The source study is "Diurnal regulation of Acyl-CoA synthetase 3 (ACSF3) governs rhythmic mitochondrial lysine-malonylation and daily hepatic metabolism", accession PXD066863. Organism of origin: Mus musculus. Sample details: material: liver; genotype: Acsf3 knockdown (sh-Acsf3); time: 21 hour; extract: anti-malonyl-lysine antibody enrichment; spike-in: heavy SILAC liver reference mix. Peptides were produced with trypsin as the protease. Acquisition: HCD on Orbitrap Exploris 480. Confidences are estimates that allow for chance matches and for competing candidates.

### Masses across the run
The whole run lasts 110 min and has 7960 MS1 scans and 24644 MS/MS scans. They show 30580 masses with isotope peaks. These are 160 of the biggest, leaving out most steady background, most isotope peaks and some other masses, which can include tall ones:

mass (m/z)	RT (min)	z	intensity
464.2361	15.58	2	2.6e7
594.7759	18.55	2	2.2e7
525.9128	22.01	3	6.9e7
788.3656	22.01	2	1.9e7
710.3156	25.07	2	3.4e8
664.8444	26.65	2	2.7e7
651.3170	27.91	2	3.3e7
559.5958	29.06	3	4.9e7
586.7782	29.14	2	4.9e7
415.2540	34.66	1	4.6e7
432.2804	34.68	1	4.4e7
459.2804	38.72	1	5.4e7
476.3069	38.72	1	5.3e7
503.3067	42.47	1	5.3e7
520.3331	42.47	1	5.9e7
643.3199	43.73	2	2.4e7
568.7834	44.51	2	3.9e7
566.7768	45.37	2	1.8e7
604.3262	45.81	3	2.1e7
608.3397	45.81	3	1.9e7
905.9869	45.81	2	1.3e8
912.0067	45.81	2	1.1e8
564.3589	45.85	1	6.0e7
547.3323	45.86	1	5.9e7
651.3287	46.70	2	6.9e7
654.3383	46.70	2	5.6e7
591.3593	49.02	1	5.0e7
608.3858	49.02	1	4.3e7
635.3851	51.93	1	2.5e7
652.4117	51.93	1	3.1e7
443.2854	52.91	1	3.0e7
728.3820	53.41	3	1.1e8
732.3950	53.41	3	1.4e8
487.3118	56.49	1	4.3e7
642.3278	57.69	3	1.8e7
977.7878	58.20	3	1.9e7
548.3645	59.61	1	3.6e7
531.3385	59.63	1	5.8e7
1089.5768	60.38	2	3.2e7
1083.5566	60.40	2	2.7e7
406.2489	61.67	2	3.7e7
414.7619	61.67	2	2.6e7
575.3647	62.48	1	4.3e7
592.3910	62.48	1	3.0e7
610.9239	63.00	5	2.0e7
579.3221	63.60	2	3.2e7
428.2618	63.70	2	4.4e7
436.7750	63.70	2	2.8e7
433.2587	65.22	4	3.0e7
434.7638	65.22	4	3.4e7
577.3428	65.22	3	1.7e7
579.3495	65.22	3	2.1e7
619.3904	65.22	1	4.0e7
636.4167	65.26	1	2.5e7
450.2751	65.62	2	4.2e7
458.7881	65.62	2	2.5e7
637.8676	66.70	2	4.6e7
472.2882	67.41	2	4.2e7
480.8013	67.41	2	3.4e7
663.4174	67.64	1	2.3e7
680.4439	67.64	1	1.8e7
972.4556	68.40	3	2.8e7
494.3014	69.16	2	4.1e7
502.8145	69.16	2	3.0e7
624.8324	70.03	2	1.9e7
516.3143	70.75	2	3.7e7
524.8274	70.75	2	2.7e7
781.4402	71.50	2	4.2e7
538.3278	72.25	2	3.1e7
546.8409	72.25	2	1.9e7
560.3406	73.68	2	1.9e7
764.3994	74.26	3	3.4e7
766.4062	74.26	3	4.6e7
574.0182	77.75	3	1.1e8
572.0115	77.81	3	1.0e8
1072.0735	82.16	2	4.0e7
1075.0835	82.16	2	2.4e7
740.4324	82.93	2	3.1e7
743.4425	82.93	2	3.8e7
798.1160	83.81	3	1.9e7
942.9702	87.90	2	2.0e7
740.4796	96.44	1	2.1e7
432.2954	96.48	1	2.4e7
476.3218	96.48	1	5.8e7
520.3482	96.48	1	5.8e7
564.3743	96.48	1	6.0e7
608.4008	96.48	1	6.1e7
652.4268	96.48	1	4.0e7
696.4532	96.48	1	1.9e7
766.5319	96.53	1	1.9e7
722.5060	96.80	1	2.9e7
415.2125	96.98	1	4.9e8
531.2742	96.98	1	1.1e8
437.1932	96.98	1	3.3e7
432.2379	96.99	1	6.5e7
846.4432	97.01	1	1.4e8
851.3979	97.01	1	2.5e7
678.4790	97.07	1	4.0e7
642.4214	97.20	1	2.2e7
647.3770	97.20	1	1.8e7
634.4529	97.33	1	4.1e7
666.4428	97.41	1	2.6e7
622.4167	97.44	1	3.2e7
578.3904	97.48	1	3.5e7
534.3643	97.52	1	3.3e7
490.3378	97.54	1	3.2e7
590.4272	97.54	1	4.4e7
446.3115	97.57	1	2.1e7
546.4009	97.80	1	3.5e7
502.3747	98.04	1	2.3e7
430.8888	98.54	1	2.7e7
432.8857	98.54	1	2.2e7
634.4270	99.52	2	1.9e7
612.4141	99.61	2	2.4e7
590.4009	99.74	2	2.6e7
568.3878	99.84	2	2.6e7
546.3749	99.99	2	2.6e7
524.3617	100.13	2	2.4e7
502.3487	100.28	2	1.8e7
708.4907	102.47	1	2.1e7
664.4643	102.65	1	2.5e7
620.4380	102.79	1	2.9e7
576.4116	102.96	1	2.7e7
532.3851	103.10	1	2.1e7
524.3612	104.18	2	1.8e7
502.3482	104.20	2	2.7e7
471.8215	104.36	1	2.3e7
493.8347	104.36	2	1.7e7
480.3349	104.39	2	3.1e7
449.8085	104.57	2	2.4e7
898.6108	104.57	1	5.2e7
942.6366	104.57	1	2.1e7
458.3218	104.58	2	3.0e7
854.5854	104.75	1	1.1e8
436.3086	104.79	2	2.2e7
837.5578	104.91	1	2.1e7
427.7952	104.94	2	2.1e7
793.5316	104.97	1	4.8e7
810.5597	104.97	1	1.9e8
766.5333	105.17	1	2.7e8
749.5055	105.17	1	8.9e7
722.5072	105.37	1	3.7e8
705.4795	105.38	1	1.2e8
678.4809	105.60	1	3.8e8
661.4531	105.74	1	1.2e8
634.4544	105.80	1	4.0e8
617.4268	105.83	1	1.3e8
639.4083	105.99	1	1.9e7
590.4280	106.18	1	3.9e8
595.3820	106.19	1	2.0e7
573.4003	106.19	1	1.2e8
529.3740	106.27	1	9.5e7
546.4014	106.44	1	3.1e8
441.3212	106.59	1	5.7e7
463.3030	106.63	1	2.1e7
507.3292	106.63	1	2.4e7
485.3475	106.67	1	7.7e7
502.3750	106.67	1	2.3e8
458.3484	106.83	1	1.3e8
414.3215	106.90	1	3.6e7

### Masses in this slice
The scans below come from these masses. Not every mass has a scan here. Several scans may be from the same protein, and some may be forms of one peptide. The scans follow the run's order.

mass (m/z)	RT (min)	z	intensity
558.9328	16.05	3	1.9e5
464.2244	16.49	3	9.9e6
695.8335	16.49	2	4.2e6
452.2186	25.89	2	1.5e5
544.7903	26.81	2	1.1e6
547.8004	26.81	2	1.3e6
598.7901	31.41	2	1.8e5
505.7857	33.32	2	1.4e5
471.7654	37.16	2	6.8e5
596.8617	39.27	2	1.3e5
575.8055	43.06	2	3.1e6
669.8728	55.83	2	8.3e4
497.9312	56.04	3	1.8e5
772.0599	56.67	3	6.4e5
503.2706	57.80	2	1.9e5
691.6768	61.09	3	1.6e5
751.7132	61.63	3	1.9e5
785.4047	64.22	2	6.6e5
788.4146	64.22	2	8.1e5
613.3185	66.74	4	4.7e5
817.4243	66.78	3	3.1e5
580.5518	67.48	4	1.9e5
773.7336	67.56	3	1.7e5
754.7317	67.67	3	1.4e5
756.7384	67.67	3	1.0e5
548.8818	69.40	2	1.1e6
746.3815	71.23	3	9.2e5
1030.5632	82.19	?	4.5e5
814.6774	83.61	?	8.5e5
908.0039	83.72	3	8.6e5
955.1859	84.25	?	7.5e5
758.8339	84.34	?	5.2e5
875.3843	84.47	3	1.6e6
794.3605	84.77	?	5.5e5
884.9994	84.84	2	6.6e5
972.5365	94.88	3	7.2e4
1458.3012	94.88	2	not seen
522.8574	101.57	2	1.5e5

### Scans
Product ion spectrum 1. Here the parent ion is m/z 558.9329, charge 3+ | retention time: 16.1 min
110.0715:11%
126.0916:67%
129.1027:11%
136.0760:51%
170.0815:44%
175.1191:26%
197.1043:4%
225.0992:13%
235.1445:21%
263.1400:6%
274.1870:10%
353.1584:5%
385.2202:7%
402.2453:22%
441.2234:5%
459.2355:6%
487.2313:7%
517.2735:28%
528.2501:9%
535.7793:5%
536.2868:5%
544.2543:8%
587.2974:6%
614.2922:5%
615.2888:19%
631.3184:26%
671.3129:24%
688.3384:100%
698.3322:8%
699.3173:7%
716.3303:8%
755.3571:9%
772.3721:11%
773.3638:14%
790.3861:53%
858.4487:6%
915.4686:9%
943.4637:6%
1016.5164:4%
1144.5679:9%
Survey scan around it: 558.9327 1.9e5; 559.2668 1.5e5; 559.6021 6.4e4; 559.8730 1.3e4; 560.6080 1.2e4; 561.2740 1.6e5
Candidate: YVSHGATGK[Malonyl]GNDQVR
Est. probability: 0.99
Protein: Argininosuccinate synthase (Ass1, P16460)
Ion assignments: 110.07 H immonium; 136.08 Y immonium; 175.12 y1; 197.10 SH-28 internal; 225.10 SH internal; 235.14 a2; 263.14 b2; 274.19 y2; 353.16 SHGA internal; 385.22 y3-17; 402.25 y3; 459.24 a4; 487.23 b4; 517.27 y4; 544.25 b5; 587.30 a6; 614.29 y5-17; 615.29 b6; 631.32 y5; 671.31 y6-17; 688.34 y6; 698.33 b7-18; 716.33 b7; 755.36 b8-18; 773.36 b8

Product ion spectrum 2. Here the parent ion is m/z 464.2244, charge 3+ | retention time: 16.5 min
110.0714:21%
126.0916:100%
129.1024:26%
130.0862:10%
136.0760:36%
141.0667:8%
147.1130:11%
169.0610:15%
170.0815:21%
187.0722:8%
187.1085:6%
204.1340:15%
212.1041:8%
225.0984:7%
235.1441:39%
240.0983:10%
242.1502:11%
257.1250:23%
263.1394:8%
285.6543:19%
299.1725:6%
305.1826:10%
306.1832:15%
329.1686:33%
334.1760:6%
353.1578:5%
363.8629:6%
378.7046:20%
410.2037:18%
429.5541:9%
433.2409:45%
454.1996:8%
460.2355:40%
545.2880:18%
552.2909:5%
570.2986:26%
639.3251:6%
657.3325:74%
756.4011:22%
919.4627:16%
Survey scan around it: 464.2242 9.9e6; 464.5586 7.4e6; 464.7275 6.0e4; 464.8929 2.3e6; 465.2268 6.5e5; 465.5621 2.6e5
Candidate: EGAK[Malonyl]YVSHGATGK
Est. probability: 0.99
Protein: Argininosuccinate synthase (Ass1, P16460)
Ion assignments: 110.07 H immonium; 129.10 y1-18; 130.09 y1-17; 136.08 Y immonium; 147.11 y1; 169.06 b2-18; 187.07 b2; 187.11 y2-17; 204.13 y2; 225.10 SH internal; 235.14 YV-28 internal; 240.10 b3-18; 263.14 YV internal; 285.65 y6(2+); 305.18 y3; 329.17 y7(2+); 353.16 SHGA internal; 378.70 y8(2+); 433.24 y5; 454.20 b4-18; 460.24 y9(2+); 552.29 y6-18; 570.30 y6; 639.33 y7-18; 657.33 y7; 756.40 y8; 919.46 y9

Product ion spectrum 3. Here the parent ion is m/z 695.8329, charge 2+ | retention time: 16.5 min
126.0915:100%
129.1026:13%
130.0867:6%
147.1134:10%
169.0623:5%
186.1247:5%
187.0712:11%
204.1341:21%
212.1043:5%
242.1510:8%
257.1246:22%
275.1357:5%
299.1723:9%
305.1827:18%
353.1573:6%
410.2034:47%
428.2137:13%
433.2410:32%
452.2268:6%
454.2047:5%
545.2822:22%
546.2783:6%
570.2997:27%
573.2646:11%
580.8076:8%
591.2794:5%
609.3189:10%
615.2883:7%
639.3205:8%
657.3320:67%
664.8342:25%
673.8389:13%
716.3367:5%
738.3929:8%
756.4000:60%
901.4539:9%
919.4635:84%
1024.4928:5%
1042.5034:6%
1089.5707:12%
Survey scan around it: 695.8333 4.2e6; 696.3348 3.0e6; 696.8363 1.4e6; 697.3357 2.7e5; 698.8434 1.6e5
Same neutral mass as scan 2, in a different charge state and at about the same time. Shared peaks include scan 2's y1, y2, y3, y5, y6, y7, y8 and y9.
Candidate: EGAK[Malonyl]YVSHGATGK
Est. probability: 0.99
Protein: Argininosuccinate synthase (Ass1, P16460)
Ion assignments: 129.10 y1-18; 130.09 y1-17; 147.11 y1; 169.06 b2-18; 186.12 y2-18; 187.07 b2; 204.13 y2; 305.18 y3; 353.16 SHGA internal; 433.24 y5; 570.30 y6; 639.32 y7-18; 657.33 y7; 738.39 y8-18; 756.40 y8; 901.45 y9-18; 919.46 y9

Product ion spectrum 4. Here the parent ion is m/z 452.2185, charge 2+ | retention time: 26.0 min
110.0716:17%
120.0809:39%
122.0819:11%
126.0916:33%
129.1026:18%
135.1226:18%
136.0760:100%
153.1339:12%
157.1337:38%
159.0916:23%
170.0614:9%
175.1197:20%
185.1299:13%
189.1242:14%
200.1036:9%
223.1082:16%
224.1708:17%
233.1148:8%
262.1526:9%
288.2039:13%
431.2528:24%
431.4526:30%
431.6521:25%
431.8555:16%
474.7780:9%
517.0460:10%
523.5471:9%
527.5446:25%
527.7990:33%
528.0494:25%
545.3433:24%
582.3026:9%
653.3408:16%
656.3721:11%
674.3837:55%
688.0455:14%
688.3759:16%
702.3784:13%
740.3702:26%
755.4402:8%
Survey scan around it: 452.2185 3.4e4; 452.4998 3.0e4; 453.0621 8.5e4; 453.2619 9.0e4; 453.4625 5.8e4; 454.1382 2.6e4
Candidate: YSAGWDAK[Label:13C(6)]
Est. probability: 0.90
Protein: Retinol dehydrogenase 7 (Rdh7, O88451) (or a close relative)
Ion assignments: 135.12 y1-18; 136.08 Y immonium; 153.13 y1; 159.09 W immonium; 223.11 a2; 224.17 y2; 582.30 y5; 653.34 y6; 740.37 y7

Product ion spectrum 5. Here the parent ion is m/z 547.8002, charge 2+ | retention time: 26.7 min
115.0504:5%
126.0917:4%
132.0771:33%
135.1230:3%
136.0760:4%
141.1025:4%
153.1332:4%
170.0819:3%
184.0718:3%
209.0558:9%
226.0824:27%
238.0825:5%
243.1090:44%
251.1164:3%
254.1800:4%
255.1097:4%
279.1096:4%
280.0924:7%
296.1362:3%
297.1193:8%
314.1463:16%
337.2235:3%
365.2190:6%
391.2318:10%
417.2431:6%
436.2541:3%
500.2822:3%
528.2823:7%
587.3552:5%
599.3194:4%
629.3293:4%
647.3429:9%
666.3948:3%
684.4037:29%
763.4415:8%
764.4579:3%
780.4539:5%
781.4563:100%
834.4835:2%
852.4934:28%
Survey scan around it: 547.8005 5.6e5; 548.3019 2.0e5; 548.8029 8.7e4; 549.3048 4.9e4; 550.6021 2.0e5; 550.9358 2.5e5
Candidate: NQAPPGLYTK[Label:13C(6)]
Est. probability: 0.99
Protein: Argininosuccinate synthase (Ass1, P16460)
Ion assignments: 135.12 y1-18; 136.08 Y immonium; 153.13 y1; 226.08 b2-17; 243.11 b2; 254.18 y2; 296.14 b3-18; 297.12 b3-17; 314.15 b3; 365.22 PPGL internal; 391.23 y7(2+); 417.24 y3; 528.28 PPGLY internal; 587.36 y5; 629.33 PPGLYT internal; 666.39 y6-18; 684.40 y6; 763.44 y7-18; 781.46 y7; 834.48 y8-18; 852.49 y8

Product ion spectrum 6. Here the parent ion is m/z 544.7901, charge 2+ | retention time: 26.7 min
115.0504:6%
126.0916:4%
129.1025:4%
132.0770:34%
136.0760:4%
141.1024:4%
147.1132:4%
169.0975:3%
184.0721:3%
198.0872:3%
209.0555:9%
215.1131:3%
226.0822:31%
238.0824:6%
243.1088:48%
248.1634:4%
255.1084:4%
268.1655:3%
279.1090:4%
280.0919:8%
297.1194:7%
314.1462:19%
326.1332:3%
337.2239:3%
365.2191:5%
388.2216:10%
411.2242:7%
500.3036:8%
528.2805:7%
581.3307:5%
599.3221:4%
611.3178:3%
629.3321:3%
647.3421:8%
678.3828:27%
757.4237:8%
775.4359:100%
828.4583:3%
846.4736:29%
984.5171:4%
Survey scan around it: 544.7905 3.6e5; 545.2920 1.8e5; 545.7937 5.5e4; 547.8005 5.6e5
Compared with scan 5, the neutral mass is about 6.02 Da lighter. Shared peaks include that scan's b2 and b3. Moved by the same mass: that scan's y1 to 147.11, y2 to 248.16, y3 to 411.22, y5 to 581.33, y6 to 678.38.
Candidate: NQAPPGLYTK
Est. probability: 0.99
Protein: Argininosuccinate synthase (Ass1, P16460)
Ion assignments: 129.10 y1-18; 136.08 Y immonium; 141.10 AP-28 internal; 147.11 y1; 169.10 AP internal; 215.11 a2; 226.08 b2-17; 243.11 b2; 248.16 y2; 268.17 PGL internal; 297.12 b3-17; 314.15 b3; 365.22 PPGL internal; 388.22 y7(2+); 411.22 y3; 528.28 PPGLY internal; 581.33 y5; 629.33 PPGLYT internal; 678.38 y6; 757.42 y7-18; 775.44 y7; 828.46 y8-18; 846.47 y8

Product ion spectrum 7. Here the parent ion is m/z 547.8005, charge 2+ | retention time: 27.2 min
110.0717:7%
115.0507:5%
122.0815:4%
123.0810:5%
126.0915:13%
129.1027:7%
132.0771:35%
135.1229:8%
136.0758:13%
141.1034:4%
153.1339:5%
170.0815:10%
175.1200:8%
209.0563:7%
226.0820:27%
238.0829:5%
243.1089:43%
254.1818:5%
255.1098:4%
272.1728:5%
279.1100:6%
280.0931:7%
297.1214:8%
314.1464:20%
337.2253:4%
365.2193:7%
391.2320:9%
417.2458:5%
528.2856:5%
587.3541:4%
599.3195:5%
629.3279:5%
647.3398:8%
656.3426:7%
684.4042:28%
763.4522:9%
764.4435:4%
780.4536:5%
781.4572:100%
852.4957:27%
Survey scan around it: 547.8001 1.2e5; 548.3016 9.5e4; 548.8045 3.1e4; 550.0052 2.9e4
The same precursor as scan 5. Shared peaks include scan 5's y1, y2, y3, y5, y6, y7, y7(2+) and y8.
Candidate: NQAPPGLYTK[Label:13C(6)]
Est. probability: 0.99
Protein: Argininosuccinate synthase (Ass1, P16460)
Ion assignments: 135.12 y1-18; 136.08 Y immonium; 153.13 y1; 226.08 b2-17; 243.11 b2; 254.18 y2; 297.12 b3-17; 314.15 b3; 365.22 PPGL internal; 391.23 y7(2+); 417.25 y3; 528.29 PPGLY internal; 587.35 y5; 629.33 PPGLYT internal; 684.40 y6; 763.45 y7-18; 781.46 y7; 852.50 y8

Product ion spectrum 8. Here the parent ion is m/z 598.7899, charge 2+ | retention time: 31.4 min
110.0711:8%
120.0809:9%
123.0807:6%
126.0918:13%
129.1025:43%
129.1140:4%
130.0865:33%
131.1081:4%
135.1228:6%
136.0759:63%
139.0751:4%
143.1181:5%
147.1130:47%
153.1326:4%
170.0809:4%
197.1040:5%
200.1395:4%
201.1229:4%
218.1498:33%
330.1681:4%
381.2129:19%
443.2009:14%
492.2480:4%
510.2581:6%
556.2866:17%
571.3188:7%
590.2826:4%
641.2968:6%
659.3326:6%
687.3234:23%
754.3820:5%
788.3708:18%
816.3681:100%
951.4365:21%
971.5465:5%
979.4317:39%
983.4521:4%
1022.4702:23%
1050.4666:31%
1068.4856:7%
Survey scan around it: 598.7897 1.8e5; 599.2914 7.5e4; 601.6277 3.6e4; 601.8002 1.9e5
Candidate: GRNDLMEYAK
Est. probability: 0.99
Protein: Argininosuccinate synthase (Ass1, P16460)
Ion assignments: 129.10 y1-18; 129.11 R immonium; 130.09 y1-17; 136.08 Y immonium; 147.11 y1; 197.10 b2-17; 200.14 y2-18; 201.12 y2-17; 218.15 y2; 381.21 y3; 443.20 b4; 492.25 y4-18; 510.26 y4; 556.29 b5; 590.28 p-17(2+); 641.30 y5; 659.33 a6; 687.32 b6; 754.38 y6; 788.37 a7; 816.37 b7; 951.44 a8; 979.43 b8; 983.45 y8; 1022.47 a9; 1050.47 b9

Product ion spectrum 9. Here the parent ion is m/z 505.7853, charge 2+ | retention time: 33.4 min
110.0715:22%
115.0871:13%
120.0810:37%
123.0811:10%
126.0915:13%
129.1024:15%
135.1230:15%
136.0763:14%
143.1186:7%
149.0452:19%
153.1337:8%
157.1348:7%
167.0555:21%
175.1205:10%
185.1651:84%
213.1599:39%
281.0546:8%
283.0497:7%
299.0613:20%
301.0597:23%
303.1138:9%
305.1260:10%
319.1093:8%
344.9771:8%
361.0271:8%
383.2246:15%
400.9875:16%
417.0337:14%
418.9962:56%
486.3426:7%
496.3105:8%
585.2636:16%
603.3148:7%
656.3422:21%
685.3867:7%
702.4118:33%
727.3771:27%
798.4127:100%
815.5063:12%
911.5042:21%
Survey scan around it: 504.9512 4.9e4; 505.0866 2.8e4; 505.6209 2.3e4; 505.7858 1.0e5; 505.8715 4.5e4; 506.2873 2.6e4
Candidate: VLAAC[Carbamidomethyl]LTEK[Label:13C(6)]
Est. probability: 0.99
Protein: Retinol dehydrogenase 7 (Rdh7, O88451) (or a close relative)
Ion assignments: 135.12 y1-18; 153.13 y1; 185.17 a2; 213.16 b2; 303.11 AAC[Carbamidomethyl] internal; 383.22 y3; 496.31 y4; 656.34 y5; 727.38 y6; 798.41 y7; 911.50 y8

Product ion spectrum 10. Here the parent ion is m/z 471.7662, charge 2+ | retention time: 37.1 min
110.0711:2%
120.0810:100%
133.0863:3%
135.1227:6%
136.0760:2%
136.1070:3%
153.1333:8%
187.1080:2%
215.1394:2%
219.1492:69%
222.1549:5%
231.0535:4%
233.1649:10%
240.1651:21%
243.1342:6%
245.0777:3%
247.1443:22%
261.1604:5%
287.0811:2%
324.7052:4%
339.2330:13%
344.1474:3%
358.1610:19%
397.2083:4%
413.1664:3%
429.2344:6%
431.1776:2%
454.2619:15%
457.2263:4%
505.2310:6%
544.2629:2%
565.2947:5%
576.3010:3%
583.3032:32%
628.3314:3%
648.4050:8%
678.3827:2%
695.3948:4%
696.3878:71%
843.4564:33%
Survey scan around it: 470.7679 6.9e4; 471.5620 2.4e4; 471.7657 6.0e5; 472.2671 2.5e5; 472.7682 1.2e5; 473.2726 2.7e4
Candidate: VFIEDVSK[Label:13C(6)]
Est. probability: 0.99
Protein: Argininosuccinate synthase (Ass1, P16460)
Ion assignments: 120.08 F immonium; 135.12 y1-18; 136.11 y1-17; 153.13 y1; 187.11 VS internal; 215.14 IE-28 internal; 219.15 a2; 222.15 y2-18; 233.16 FI-28 internal; 240.17 y2; 243.13 IE internal; 245.08 ED internal; 247.14 b2; 261.16 FI internal; 339.23 y3; 344.15 EDV internal; 358.16 IED internal; 431.18 EDVS internal; 454.26 y4; 457.23 IEDV internal; 505.23 FIED internal; 565.29 y5-18; 583.30 y5; 678.38 y6-18; 696.39 y6; 843.46 y7

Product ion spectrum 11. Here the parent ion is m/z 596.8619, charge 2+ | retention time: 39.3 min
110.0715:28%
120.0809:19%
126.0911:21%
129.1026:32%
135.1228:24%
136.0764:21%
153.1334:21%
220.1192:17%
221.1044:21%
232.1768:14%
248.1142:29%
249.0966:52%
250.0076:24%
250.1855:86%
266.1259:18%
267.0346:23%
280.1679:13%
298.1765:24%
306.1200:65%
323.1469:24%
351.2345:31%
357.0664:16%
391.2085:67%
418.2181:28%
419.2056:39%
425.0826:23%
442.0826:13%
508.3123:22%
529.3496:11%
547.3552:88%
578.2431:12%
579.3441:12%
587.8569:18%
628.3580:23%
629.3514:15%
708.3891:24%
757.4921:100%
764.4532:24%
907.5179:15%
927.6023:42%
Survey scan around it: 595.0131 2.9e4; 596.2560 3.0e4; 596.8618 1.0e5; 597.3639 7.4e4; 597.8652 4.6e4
Candidate: QHGIPIPVTPK[Label:13C(6)]
Est. probability: 0.99
Protein: Argininosuccinate synthase (Ass1, P16460)
Ion assignments: 110.07 H immonium; 135.12 y1-18; 153.13 y1; 232.18 y2-18; 248.11 b2-18; 249.10 b2-17; 250.19 y2; 266.13 b2; 280.17 PVT-18 internal; 298.18 PVT internal; 306.12 b3-17; 323.15 b3; 351.23 y3; 418.22 b4-18; 419.21 b4-17; 508.31 PIPVT internal; 529.35 y5-18; 547.36 y5; 587.86 p-18(2+); 628.36 b6-18; 757.49 y7; 927.60 y9

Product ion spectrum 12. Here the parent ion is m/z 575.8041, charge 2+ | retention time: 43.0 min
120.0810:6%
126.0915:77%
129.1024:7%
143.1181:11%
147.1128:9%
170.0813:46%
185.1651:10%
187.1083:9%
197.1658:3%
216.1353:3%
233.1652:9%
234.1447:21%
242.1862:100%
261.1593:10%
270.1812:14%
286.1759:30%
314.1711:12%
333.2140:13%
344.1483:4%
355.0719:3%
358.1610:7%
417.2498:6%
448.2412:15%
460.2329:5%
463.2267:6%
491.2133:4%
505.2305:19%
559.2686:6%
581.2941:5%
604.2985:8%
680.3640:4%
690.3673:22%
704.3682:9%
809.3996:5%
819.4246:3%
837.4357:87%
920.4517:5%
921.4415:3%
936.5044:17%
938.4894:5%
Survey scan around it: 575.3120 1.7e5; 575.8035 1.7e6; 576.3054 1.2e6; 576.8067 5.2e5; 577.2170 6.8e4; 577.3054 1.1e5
Candidate: K[Malonyl]VFIEDVSK
Est. probability: 0.99
Protein: Argininosuccinate synthase (Ass1, P16460)
Ion assignments: 120.08 F immonium; 129.10 y1-18; 147.11 y1; 187.11 a1; 216.14 y2-18; 234.14 y2; 286.18 a2; 314.17 b2; 333.21 y3; 344.15 EDV internal; 358.16 IED internal; 448.24 y4; 505.23 FIED internal; 559.27 y5-18; 690.37 y6; 819.42 y7-18; 837.44 y7; 936.50 y8

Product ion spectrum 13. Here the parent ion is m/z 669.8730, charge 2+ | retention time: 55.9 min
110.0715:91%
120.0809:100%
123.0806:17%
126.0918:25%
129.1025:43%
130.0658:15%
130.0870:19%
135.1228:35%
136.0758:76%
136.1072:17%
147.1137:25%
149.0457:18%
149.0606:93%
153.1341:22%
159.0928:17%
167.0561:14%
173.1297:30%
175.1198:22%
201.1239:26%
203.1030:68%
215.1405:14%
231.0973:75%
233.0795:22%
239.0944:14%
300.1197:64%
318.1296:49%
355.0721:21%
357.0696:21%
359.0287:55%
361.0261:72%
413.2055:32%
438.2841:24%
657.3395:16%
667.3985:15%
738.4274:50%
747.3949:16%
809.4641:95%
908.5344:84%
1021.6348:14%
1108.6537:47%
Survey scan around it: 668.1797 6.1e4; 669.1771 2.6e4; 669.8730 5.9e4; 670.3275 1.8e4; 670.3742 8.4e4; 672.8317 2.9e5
Candidate: TESIVAATQWVK[Label:13C(6)]
Est. probability: 0.99
Protein: Retinol dehydrogenase 7 (Rdh7, O88451) (or a close relative)
Ion assignments: 135.12 y1-18; 136.11 y1-17; 153.13 y1; 159.09 W immonium; 173.13 SI-28 internal; 201.12 SI internal; 203.10 a2; 231.10 b2; 300.12 b3-18; 318.13 b3; 413.21 b4-18; 438.28 y3; 667.40 y5; 738.43 y6; 809.46 y7; 908.53 y8; 1021.63 y9; 1108.65 y10

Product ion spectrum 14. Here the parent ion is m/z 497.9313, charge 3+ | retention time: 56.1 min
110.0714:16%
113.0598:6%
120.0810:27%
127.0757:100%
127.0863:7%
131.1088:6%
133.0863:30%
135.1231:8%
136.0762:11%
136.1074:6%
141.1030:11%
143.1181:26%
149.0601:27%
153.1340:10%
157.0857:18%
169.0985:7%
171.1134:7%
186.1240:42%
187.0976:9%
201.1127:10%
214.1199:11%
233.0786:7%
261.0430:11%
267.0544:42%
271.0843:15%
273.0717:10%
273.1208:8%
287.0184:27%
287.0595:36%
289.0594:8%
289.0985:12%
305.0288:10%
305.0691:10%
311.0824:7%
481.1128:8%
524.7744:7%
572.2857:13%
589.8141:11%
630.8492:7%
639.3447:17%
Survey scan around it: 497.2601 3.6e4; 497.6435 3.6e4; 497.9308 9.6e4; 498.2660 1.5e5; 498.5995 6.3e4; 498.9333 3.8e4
Candidate: none found

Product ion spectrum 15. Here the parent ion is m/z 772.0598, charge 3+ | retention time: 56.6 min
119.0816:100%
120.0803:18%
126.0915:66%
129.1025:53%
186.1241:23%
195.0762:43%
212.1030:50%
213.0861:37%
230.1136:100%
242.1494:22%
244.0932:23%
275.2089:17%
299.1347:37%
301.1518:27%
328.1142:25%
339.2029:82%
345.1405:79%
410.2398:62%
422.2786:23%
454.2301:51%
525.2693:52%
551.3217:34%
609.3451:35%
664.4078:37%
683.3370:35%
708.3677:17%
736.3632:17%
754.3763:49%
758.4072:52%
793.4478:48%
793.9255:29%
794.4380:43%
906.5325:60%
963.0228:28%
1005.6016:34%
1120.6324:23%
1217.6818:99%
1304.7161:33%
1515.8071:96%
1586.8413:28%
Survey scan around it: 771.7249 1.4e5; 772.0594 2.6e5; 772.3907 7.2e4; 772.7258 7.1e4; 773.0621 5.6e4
Candidate: TQDPAK[Malonyl]APNSPDVLEIEFKK at M+1
Est. probability: 0.90
Protein: Argininosuccinate synthase (Ass1, P16460)
Ion assignments: 120.08 F immonium; 129.10 y1-18; 212.10 b2-18; 213.09 b2-17; 230.11 b2; 244.09 QD internal; 275.21 y2; 299.13 PNS internal; 328.11 b3-17; 345.14 b3; 422.28 y3; 454.23 PAK[Malonyl]A internal; 551.32 y4; 609.35 y10(2+); 664.41 y5; 758.41 y13(2+); 793.45 y6; 793.93 y14(2+); 906.53 y7; 1005.60 y8; 1120.63 y9; 1217.68 y10; 1304.72 y11; 1515.81 y13; 1586.84 y14

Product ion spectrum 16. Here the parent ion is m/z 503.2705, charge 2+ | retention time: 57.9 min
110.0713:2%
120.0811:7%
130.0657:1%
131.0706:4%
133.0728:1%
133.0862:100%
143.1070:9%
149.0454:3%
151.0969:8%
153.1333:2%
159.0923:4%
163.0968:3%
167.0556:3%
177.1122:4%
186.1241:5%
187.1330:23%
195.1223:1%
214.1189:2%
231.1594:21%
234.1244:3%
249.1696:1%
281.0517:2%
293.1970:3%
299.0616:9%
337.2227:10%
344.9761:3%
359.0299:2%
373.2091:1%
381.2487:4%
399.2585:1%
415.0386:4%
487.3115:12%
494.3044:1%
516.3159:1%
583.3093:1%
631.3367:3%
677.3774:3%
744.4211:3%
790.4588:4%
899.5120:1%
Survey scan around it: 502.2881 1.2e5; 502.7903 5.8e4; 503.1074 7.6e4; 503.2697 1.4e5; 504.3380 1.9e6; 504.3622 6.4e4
Candidate: NFLDSYIK[Label:13C(6)]
Est. probability: 0.70
Protein: Retinol dehydrogenase 7 (Rdh7, O88451), if the peptide is right
Ion assignments: 120.08 F immonium; 153.13 y1; 234.12 a2; 516.32 y4; 631.34 y5; 744.42 y6

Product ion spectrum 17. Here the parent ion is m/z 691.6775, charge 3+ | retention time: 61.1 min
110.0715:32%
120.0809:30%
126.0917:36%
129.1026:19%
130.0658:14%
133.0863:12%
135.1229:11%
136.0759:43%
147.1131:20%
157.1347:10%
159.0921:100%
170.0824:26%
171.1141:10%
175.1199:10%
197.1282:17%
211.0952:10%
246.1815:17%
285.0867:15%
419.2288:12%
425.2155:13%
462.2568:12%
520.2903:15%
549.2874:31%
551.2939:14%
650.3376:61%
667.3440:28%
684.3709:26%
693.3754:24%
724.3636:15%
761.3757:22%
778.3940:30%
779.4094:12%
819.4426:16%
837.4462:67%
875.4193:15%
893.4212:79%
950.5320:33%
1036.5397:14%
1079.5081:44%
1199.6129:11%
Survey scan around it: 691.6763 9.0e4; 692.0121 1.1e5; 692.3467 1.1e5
Candidate: LSHSIEK[Malonyl]LWDQTSSEVK
Est. probability: 0.99
Protein: Retinol dehydrogenase 7 (Rdh7, O88451)
Ion assignments: 110.07 H immonium; 129.10 y1-18; 147.11 y1; 159.09 W immonium; 246.18 y2; 425.22 b4; 462.26 y4; 520.29 b5-18; 549.29 y5; 650.34 y6; 667.34 b6; 761.38 y7-17; 778.39 y7; 875.42 y8-18; 893.42 y8; 1079.51 y9

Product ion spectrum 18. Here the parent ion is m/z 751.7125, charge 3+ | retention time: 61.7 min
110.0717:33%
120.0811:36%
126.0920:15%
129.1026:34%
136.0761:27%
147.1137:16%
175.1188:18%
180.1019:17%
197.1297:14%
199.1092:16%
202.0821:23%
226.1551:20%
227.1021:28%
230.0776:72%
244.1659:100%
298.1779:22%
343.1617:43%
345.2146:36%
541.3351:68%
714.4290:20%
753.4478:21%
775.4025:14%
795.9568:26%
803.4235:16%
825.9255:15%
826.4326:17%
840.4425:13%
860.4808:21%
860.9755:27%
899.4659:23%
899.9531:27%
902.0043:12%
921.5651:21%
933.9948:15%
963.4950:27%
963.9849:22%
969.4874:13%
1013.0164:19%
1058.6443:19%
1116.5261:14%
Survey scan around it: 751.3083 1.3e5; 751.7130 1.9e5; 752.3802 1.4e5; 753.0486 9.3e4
Candidate: NDLM[Oxidation]EYAK[Malonyl]QHGIPIPVTPK
Est. probability: 0.90
Protein: Argininosuccinate synthase (Ass1, P16460)
Ion assignments: 110.07 H immonium; 129.10 y1-18; 136.08 Y immonium; 147.11 y1; 197.13 PV internal; 199.11 TP internal; 202.08 a2; 226.16 y2-18; 230.08 b2; 244.17 y2; 298.18 PVT internal; 343.16 b3; 345.21 y3; 541.34 y5; 1058.64 y10

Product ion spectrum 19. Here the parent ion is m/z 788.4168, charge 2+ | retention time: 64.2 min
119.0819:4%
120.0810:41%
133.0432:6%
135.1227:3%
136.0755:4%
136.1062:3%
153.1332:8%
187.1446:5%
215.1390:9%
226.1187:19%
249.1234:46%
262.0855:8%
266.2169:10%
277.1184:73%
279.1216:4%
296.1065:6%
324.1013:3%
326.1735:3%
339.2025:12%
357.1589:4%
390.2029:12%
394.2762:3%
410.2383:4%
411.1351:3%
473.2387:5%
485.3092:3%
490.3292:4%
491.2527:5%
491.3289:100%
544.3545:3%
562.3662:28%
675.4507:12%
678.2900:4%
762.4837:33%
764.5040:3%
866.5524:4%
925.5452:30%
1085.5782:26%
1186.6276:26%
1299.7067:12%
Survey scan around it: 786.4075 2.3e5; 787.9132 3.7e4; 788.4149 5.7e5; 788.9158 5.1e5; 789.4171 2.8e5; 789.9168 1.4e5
Candidate: FELTC[Carbamidomethyl]YSLAPQIK[Label:13C(6)]
Est. probability: 0.99
Protein: Argininosuccinate synthase (Ass1, P16460)
Ion assignments: 120.08 F immonium; 133.04 C(cam) immonium; 135.12 y1-18; 136.08 Y immonium; 136.11 y1-17; 153.13 y1; 187.14 LT-28 internal; 215.14 LT internal; 226.12 PQ internal; 249.12 a2; 262.09 TC[Carbamidomethyl] internal; 266.22 y2; 277.12 b2; 296.11 C[Carbamidomethyl]Y-28 internal; 324.10 C[Carbamidomethyl]Y internal; 339.20 PQI internal; 390.20 b3; 394.28 y3; 410.24 LAPQ internal; 411.14 C[Carbamidomethyl]YS internal; 473.24 b4-18; 491.25 b4; 491.33 y4; 562.37 y5; 675.45 y6; 762.48 y7; 925.55 y8; 1085.58 y9; 1186.63 y10; 1299.71 y11

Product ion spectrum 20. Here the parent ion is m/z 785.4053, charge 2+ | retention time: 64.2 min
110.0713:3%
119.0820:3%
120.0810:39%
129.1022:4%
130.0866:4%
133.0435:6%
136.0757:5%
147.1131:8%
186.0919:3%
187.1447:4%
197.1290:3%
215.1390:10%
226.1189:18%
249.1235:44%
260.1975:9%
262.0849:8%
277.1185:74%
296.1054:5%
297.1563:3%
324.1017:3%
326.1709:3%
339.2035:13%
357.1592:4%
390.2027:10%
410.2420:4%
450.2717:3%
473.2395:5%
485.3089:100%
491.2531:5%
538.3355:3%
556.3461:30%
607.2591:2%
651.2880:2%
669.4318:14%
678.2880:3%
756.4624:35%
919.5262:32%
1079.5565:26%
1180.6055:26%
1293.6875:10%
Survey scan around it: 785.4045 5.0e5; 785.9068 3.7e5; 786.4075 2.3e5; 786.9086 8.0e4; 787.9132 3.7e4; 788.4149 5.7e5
Against scan 19, this peptide measures about 6.02 Da lighter. The peaks in common include that scan's b2, b3 and b4. Moved by the same mass: scan 19's y1 to 147.11, y2 to 260.20, y4 to 485.31, y5 to 556.35, y6 to 669.43.
Candidate: FELTC[Carbamidomethyl]YSLAPQIK
Est. probability: 0.99
Protein: Argininosuccinate synthase (Ass1, P16460)
Ion assignments: 120.08 F immonium; 129.10 y1-18; 130.09 y1-17; 133.04 C(cam) immonium; 136.08 Y immonium; 147.11 y1; 187.14 LT-28 internal; 197.13 LT-18 internal; 215.14 LT internal; 226.12 PQ internal; 249.12 a2; 260.20 y2; 262.08 TC[Carbamidomethyl] internal; 277.12 b2; 296.11 C[Carbamidomethyl]Y-28 internal; 297.16 APQ internal; 324.10 C[Carbamidomethyl]Y internal; 339.20 PQI internal; 390.20 b3; 410.24 LAPQ internal; 473.24 b4-18; 485.31 y4; 491.25 b4; 556.35 y5; 651.29 b5; 669.43 y6; 756.46 y7; 919.53 y8; 1079.56 y9; 1180.61 y10; 1293.69 y11

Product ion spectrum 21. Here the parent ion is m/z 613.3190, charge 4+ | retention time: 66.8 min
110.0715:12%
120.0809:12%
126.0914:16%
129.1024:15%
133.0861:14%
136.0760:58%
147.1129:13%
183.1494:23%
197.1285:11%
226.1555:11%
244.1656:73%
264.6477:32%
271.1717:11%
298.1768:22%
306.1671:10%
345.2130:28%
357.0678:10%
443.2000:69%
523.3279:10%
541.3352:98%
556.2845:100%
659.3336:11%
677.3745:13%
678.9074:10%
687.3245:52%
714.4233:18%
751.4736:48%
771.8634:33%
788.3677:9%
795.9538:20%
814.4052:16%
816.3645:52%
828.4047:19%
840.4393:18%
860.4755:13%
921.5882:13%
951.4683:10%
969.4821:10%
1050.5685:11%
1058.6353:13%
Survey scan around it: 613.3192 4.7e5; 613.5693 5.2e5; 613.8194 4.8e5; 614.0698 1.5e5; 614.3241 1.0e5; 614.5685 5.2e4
Against scan 18, the neutral mass is about 197.13 Da heavier. Shared peaks include scan 18's y1, y2, y3, y5 and y10.
Candidate: GRNDLMEYAK[Malonyl]QHGIPIPVTPK
Est. probability: 0.99
Protein: Argininosuccinate synthase (Ass1, P16460)
Ion assignments: 110.07 H immonium; 129.10 y1-18; 136.08 Y immonium; 147.11 y1; 197.13 PV internal; 226.16 y2-18; 244.17 y2; 271.17 y5(2+); 298.18 PVT internal; 345.21 y3; 443.20 b4; 523.33 y5-18; 541.34 y5; 556.28 b5; 659.33 a6; 687.32 b6; 751.47 y7; 788.37 a7; 816.36 b7; 1058.64 y10

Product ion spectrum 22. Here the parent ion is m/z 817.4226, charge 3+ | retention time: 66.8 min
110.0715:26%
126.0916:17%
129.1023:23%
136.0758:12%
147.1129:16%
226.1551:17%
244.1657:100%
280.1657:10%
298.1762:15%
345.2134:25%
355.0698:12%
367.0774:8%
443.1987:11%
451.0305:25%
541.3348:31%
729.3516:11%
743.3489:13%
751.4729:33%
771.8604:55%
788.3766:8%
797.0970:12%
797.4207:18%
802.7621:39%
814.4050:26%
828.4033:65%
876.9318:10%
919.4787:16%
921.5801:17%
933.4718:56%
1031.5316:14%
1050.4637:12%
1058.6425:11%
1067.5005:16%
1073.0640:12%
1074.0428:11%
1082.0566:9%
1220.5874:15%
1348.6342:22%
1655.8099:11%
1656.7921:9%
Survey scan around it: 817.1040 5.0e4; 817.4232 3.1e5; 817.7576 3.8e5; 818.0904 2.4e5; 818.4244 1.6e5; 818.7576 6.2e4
The same neutral mass as scan 21, at another charge and at about the same time. Recurring here: scan 21's b4, y1, y2, y3, y5, y7 and y10.
Candidate: GRNDLMEYAK[Malonyl]QHGIPIPVTPK
Est. probability: 0.90
Protein: Argininosuccinate synthase (Ass1, P16460)
Ion assignments: 110.07 H immonium; 129.10 y1-18; 136.08 Y immonium; 147.11 y1; 226.16 y2-18; 244.17 y2; 280.17 PVT-18 internal; 298.18 PVT internal; 345.21 y3; 443.20 b4; 541.33 y5; 751.47 y7; 921.58 y9; 1050.46 b9; 1058.64 y10

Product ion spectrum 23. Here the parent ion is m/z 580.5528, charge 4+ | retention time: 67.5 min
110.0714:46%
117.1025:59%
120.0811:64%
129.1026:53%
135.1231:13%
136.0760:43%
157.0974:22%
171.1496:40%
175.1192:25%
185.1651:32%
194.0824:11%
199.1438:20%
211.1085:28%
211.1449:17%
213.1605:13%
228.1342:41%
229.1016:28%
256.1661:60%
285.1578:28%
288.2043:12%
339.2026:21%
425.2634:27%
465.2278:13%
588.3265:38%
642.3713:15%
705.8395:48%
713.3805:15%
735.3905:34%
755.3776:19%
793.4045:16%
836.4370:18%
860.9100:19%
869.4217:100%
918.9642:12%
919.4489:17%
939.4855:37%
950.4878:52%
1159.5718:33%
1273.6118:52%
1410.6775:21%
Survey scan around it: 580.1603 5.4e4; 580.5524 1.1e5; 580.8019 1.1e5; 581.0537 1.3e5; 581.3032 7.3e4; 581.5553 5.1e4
Candidate: VQGVVVPMVHNGYGFFYHIR
Est. probability: 0.99
Protein: Peroxisomal carnitine O-octanoyltransferase (Crot, Q9DC50)
Ion assignments: 110.07 H immonium; 120.08 F immonium; 129.10 GV-28 internal; 136.08 Y immonium; 157.10 GV internal; 171.15 VV-28 internal; 175.12 y1; 199.14 VV internal; 211.11 b2-17; 228.13 b2; 229.10 PM internal; 256.17 GVV internal; 285.16 b3; 288.20 y2; 425.26 y3; 465.23 PMVH internal; 588.33 y4; 705.84 y11(2+); 735.39 y5; 755.38 y12(2+); 860.91 y14-17(2+); 869.42 y14(2+); 918.96 y15(2+); 939.49 y7; 1159.57 y9; 1273.61 y10; 1410.68 y11

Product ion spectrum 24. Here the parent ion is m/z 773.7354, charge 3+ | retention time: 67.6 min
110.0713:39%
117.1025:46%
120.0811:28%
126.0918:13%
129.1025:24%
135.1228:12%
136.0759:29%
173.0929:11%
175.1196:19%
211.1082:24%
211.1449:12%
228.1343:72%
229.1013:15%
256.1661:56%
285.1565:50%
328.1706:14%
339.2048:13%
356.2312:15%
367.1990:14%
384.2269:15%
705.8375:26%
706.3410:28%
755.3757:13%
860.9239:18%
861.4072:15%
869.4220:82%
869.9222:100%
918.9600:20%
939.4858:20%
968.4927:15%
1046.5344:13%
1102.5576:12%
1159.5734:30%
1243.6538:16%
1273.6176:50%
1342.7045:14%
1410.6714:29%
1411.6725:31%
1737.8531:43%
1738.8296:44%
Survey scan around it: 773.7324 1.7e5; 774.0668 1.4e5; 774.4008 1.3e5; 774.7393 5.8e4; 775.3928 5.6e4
Same neutral mass as scan 23, in a different charge state and at about the same time. The peaks in common include that scan's y7, y9, y10, y11, y11(2+), y12(2+), y14(2+) and y15(2+).
Candidate: VQGVVVPMVHNGYGFFYHIR
Est. probability: 0.99
Protein: Peroxisomal carnitine O-octanoyltransferase (Crot, Q9DC50)
Ion assignments: 110.07 H immonium; 120.08 F immonium; 136.08 Y immonium; 175.12 y1; 211.11 b2-17; 228.13 b2; 229.10 PM internal; 256.17 GVV internal; 285.16 b3; 328.17 VPM internal; 356.23 a4; 367.20 b4-17; 384.23 b4; 705.84 y11(2+); 706.34 y11(2+) iso1; 755.38 y12(2+); 869.42 y14(2+); 869.92 y14(2+) iso1; 918.96 y15(2+); 939.49 y7; 968.49 y16(2+); 1046.53 y18(2+); 1102.56 y8; 1159.57 y9; 1273.62 y10; 1410.67 y11; 1411.67 y11 iso1; 1737.85 y14

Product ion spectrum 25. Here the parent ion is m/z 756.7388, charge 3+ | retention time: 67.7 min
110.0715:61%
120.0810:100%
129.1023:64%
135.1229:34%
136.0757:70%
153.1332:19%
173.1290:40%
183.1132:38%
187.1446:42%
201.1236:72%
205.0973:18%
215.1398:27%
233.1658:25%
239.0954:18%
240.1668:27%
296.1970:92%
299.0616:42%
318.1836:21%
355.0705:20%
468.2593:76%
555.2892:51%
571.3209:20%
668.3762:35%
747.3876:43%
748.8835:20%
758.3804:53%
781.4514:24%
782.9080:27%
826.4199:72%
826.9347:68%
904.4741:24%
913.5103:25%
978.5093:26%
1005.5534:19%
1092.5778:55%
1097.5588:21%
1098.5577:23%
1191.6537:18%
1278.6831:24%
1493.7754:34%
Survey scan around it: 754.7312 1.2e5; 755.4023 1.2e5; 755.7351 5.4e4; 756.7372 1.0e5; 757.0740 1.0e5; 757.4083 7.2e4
Candidate: VTIFGVSAGGTSVSSHILSPMSK[Label:13C(6)]
Est. probability: 0.99
Protein: Pyrethroid hydrolase Ces2a (Ces2a, Q8QZR3)
Ion assignments: 110.07 H immonium; 120.08 F immonium; 135.12 y1-18; 153.13 y1; 173.13 a2; 183.11 b2-18; 187.14 TI-28 internal; 201.12 b2; 205.10 FG internal; 215.14 TI internal; 240.17 y2; 296.20 b3-18; 318.18 IFG internal; 468.26 y4; 555.29 y5; 668.38 y6; 747.39 y15(2+); 781.45 y7; 782.91 y16(2+); 826.42 y17(2+); 904.47 y19(2+); 1005.55 y9; 1092.58 y10; 1191.65 y11; 1278.68 y12; 1493.78 y15

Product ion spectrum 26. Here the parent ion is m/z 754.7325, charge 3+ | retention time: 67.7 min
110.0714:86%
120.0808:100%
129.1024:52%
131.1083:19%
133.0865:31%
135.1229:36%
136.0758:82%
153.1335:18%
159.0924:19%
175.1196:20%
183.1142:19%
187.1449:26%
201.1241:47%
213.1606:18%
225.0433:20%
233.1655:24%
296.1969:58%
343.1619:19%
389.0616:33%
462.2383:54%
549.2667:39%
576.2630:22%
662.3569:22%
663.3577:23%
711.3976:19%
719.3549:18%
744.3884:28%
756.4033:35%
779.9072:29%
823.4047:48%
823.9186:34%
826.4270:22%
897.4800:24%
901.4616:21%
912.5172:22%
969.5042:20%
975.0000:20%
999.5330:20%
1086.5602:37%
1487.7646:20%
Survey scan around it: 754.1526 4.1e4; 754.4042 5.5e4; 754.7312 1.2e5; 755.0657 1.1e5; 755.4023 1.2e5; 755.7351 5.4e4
Relative to scan 25, this peptide measures about 6.02 Da lighter. The peaks in common include scan 25's b2. Shifted by that mass: that scan's y4 to 462.24, y5 to 549.27, y6 to 662.36, y9 to 999.53, y10 to 1086.56.
Candidate: VTIFGVSAGGTSVSSHILSPMSK
Est. probability: 0.99
Protein: Pyrethroid hydrolase Ces2a (Ces2a, Q8QZR3)
Ion assignments: 110.07 H immonium; 120.08 F immonium; 129.10 y1-18; 183.11 b2-18; 201.12 b2; 296.20 b3-18; 462.24 y4; 549.27 y5; 662.36 y6; 744.39 b16(2+); 779.91 y16(2+); 823.40 y17(2+); 901.46 y19(2+); 975.00 y20(2+); 999.53 y9; 1086.56 y10; 1487.76 b16

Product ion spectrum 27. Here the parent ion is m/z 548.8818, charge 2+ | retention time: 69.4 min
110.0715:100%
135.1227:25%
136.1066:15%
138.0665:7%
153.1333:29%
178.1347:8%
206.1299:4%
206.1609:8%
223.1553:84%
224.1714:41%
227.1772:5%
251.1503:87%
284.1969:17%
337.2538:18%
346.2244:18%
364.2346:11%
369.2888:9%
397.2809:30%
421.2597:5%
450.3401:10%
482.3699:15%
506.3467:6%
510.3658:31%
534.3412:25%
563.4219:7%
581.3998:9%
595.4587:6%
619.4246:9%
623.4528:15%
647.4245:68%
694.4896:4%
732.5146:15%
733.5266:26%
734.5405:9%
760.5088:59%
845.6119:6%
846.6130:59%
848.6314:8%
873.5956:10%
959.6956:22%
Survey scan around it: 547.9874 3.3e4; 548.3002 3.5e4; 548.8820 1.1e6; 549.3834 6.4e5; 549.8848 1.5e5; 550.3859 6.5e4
Candidate: HLLGLLLIAK[Label:13C(6)]
Est. probability: 0.99
Protein: Peroxisomal carnitine O-octanoyltransferase (Crot, Q9DC50)
Ion assignments: 110.07 H immonium; 135.12 y1-18; 136.11 y1-17; 153.13 y1; 206.16 y2-18; 223.16 a2; 224.17 y2; 227.18 LL internal; 251.15 b2; 284.20 LLG internal; 337.25 y3; 346.22 b3-18; 364.23 b3; 397.28 LLGL internal; 421.26 b4; 450.34 y4; 506.35 a5; 534.34 b5; 563.42 y5; 647.42 b6; 732.51 a7; 733.53 y7; 760.51 b7; 846.61 y8; 873.60 b8; 959.70 y9

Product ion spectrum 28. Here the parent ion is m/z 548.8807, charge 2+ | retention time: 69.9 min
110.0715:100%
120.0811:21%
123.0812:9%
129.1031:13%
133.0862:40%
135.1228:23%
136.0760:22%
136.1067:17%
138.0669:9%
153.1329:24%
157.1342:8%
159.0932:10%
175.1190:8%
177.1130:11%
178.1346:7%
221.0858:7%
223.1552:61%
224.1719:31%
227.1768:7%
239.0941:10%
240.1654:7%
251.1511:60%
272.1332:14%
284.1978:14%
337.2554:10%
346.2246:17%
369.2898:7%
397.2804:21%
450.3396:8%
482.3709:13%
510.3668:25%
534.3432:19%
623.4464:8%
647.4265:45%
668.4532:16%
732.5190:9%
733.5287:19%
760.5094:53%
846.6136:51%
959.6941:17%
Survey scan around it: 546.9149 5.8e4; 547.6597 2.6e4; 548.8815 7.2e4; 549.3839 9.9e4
Same precursor as scan 27. Recurring here: that scan's b7, y1, y2, y3, y4, y7, y8 and y9.
Candidate: HLLGLLLIAK[Label:13C(6)]
Est. probability: 0.99
Protein: Peroxisomal carnitine O-octanoyltransferase (Crot, Q9DC50)
Ion assignments: 110.07 H immonium; 135.12 y1-18; 136.11 y1-17; 153.13 y1; 223.16 a2; 224.17 y2; 227.18 LL internal; 251.15 b2; 284.20 LLG internal; 337.26 y3; 346.22 b3-18; 397.28 LLGL internal; 450.34 y4; 534.34 b5; 647.43 b6; 732.52 a7; 733.53 y7; 760.51 b7; 846.61 y8; 959.69 y9

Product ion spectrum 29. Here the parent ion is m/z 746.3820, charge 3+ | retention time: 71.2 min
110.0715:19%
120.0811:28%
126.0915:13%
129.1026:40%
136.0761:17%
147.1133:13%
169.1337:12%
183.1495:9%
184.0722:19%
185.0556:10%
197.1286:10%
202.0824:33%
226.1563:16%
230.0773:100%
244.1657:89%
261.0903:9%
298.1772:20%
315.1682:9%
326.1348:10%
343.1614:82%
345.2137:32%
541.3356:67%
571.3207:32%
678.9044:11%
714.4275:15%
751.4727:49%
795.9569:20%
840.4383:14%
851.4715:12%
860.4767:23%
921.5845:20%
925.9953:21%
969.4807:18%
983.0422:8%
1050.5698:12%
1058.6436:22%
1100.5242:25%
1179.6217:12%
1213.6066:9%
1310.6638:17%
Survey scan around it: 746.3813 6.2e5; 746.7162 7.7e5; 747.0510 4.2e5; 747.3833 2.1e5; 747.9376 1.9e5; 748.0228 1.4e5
Against scan 18, the neutral mass is about 15.99 Da lighter. The peaks in common include that scan's b2, b3, y1, y2, y3, y5 and y10.
Candidate: NDLMEYAK[Malonyl]QHGIPIPVTPK
Est. probability: 0.99
Protein: Argininosuccinate synthase (Ass1, P16460)
Ion assignments: 110.07 H immonium; 129.10 y1-18; 136.08 Y immonium; 147.11 y1; 169.13 PV-28 internal; 197.13 PV internal; 202.08 a2; 226.16 y2-18; 230.08 b2; 244.17 y2; 261.09 ME internal; 298.18 PVT internal; 315.17 a3; 326.13 b3-17; 343.16 b3; 345.21 y3; 541.34 y5; 751.47 y7; 921.58 y9; 1058.64 y10

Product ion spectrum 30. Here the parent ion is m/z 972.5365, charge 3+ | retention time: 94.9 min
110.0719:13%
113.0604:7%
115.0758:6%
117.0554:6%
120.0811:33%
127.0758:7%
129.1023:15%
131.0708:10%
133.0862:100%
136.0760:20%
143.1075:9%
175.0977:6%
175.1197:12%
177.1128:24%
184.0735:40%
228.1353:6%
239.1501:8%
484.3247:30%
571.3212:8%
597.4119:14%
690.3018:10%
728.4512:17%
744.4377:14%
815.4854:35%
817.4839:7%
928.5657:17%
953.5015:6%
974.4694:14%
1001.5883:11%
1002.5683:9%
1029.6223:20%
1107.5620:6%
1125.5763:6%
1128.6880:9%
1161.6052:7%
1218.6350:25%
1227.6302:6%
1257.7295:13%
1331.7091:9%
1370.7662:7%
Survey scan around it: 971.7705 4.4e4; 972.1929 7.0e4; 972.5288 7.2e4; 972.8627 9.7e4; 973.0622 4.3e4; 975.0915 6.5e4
Candidate: EDFANILDVNLLGMIEVTLSMLPLVR
Est. probability: 0.90
Protein: Retinol dehydrogenase 7 (Rdh7, O88451)
Ion assignments: 120.08 F immonium; 175.12 y1; 484.32 y4; 597.41 y5; 728.45 y6; 815.49 y7; 928.57 y8; 1029.62 y9; 1128.69 y10; 1257.73 y11

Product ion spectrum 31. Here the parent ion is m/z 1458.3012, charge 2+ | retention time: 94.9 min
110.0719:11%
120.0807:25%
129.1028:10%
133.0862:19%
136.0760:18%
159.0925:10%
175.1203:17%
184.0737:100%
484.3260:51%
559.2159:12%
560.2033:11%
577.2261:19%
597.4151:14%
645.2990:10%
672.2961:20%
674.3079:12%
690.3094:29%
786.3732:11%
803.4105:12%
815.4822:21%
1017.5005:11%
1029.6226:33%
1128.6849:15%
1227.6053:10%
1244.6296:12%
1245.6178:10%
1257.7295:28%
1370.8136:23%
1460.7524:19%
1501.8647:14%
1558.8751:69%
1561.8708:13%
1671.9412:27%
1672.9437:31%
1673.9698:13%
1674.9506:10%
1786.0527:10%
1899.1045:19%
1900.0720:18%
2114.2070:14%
The same neutral mass as scan 30, in a different charge state and at about the same time. The peaks in common include scan 30's y1, y4, y5, y7, y9, y10 and y11.
Candidate: EDFANILDVNLLGMIEVTLSMLPLVR
Est. probability: 0.90
Protein: Retinol dehydrogenase 7 (Rdh7, O88451)
Ion assignments: 120.08 F immonium; 175.12 y1; 484.33 y4; 559.22 b5-18; 560.20 b5-17; 577.23 b5; 597.42 y5; 672.30 b6-18; 690.31 b6; 786.37 b7-17; 815.48 y7; 1017.50 b9; 1029.62 y9; 1128.68 y10; 1227.61 b11-17; 1244.63 b11; 1257.73 y11; 1370.81 y12; 1501.86 y13; 1558.88 y14; 1671.94 y15; 1672.94 y15 iso1; 1899.10 y17

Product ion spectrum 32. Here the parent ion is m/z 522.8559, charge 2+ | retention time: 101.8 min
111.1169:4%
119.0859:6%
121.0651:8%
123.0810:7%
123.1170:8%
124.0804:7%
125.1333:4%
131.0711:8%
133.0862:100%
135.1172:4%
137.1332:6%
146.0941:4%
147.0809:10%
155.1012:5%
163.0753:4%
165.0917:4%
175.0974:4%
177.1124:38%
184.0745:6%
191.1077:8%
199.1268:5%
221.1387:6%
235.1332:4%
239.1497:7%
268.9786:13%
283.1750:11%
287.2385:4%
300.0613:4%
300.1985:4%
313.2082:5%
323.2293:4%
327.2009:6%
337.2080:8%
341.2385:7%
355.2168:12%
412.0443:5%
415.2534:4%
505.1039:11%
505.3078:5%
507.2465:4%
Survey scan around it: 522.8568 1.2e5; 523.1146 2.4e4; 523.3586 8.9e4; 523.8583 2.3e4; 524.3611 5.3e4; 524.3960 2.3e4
Candidate: not identified

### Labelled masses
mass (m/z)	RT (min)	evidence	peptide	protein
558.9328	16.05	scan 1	YVSHGATGK[Malonyl]GNDQVR	Ass1
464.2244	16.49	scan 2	EGAK[Malonyl]YVSHGATGK	Ass1
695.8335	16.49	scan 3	EGAK[Malonyl]YVSHGATGK	Ass1
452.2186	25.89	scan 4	YSAGWDAK[Label:13C(6)]	Rdh7 (or a close relative)
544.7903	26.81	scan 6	NQAPPGLYTK	Ass1
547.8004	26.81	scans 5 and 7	NQAPPGLYTK[Label:13C(6)]	Ass1
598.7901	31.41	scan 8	GRNDLMEYAK	Ass1
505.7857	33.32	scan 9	VLAAC[Carbamidomethyl]LTEK[Label:13C(6)]	Rdh7 (or a close relative)
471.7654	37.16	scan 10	VFIEDVSK[Label:13C(6)]	Ass1
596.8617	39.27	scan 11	QHGIPIPVTPK[Label:13C(6)]	Ass1
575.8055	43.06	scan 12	K[Malonyl]VFIEDVSK	Ass1
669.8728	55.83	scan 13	TESIVAATQWVK[Label:13C(6)]	Rdh7 (or a close relative)
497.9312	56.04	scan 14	unassigned	-
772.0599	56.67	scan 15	TQDPAK[Malonyl]APNSPDVLEIEFKK at M+1	Ass1
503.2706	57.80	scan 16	NFLDSYIK[Label:13C(6)] (uncertain)	Rdh7, if the peptide is right
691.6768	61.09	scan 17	LSHSIEK[Malonyl]LWDQTSSEVK	Rdh7
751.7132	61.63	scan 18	NDLM[Oxidation]EYAK[Malonyl]QHGIPIPVTPK	Ass1
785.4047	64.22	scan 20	FELTC[Carbamidomethyl]YSLAPQIK	Ass1
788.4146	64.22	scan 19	FELTC[Carbamidomethyl]YSLAPQIK[Label:13C(6)]	Ass1
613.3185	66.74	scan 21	GRNDLMEYAK[Malonyl]QHGIPIPVTPK	Ass1
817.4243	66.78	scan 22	GRNDLMEYAK[Malonyl]QHGIPIPVTPK	Ass1
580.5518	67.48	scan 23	VQGVVVPMVHNGYGFFYHIR	Crot
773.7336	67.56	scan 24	VQGVVVPMVHNGYGFFYHIR	Crot
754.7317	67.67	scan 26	VTIFGVSAGGTSVSSHILSPMSK	Ces2a
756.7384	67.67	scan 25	VTIFGVSAGGTSVSSHILSPMSK[Label:13C(6)]	Ces2a
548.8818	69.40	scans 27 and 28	HLLGLLLIAK[Label:13C(6)]	Crot
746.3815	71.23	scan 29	NDLMEYAK[Malonyl]QHGIPIPVTPK	Ass1
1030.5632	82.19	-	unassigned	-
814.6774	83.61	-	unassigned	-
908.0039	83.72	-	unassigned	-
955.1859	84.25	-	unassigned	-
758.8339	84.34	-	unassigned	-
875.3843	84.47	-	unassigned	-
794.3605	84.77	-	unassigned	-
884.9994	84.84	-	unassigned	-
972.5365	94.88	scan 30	EDFANILDVNLLGMIEVTLSMLPLVR	Rdh7
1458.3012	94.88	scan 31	EDFANILDVNLLGMIEVTLSMLPLVR	Rdh7
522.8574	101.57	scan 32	unassigned	-

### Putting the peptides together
- Scans 1, 2, 3, 5, 6, 7, 8, 10, 11, 12, 15, 18, 19, 20, 21, 22 and 29: 11 peptides of Argininosuccinate synthase (Ass1, P16460). These scans cover residues 58-66, 109-140, 156-176 and 200-229 of its 412 residues.
- Scans 4, 9, 13, 17, 30 and 31: 5 peptides of Retinol dehydrogenase 7 (Rdh7, O88451). These scans cover residues 56-64, 87-98, 127-152, 218-234 and 280-287 of its 316 residues. 3 of the peptides could also come from a close relative. Scan 16 may belong here too.
- Scans 23, 24, 27 and 28: 2 peptides of Peroxisomal carnitine O-octanoyltransferase (Crot, Q9DC50). These scans cover residues 506-515 and 551-570 of its 612 residues.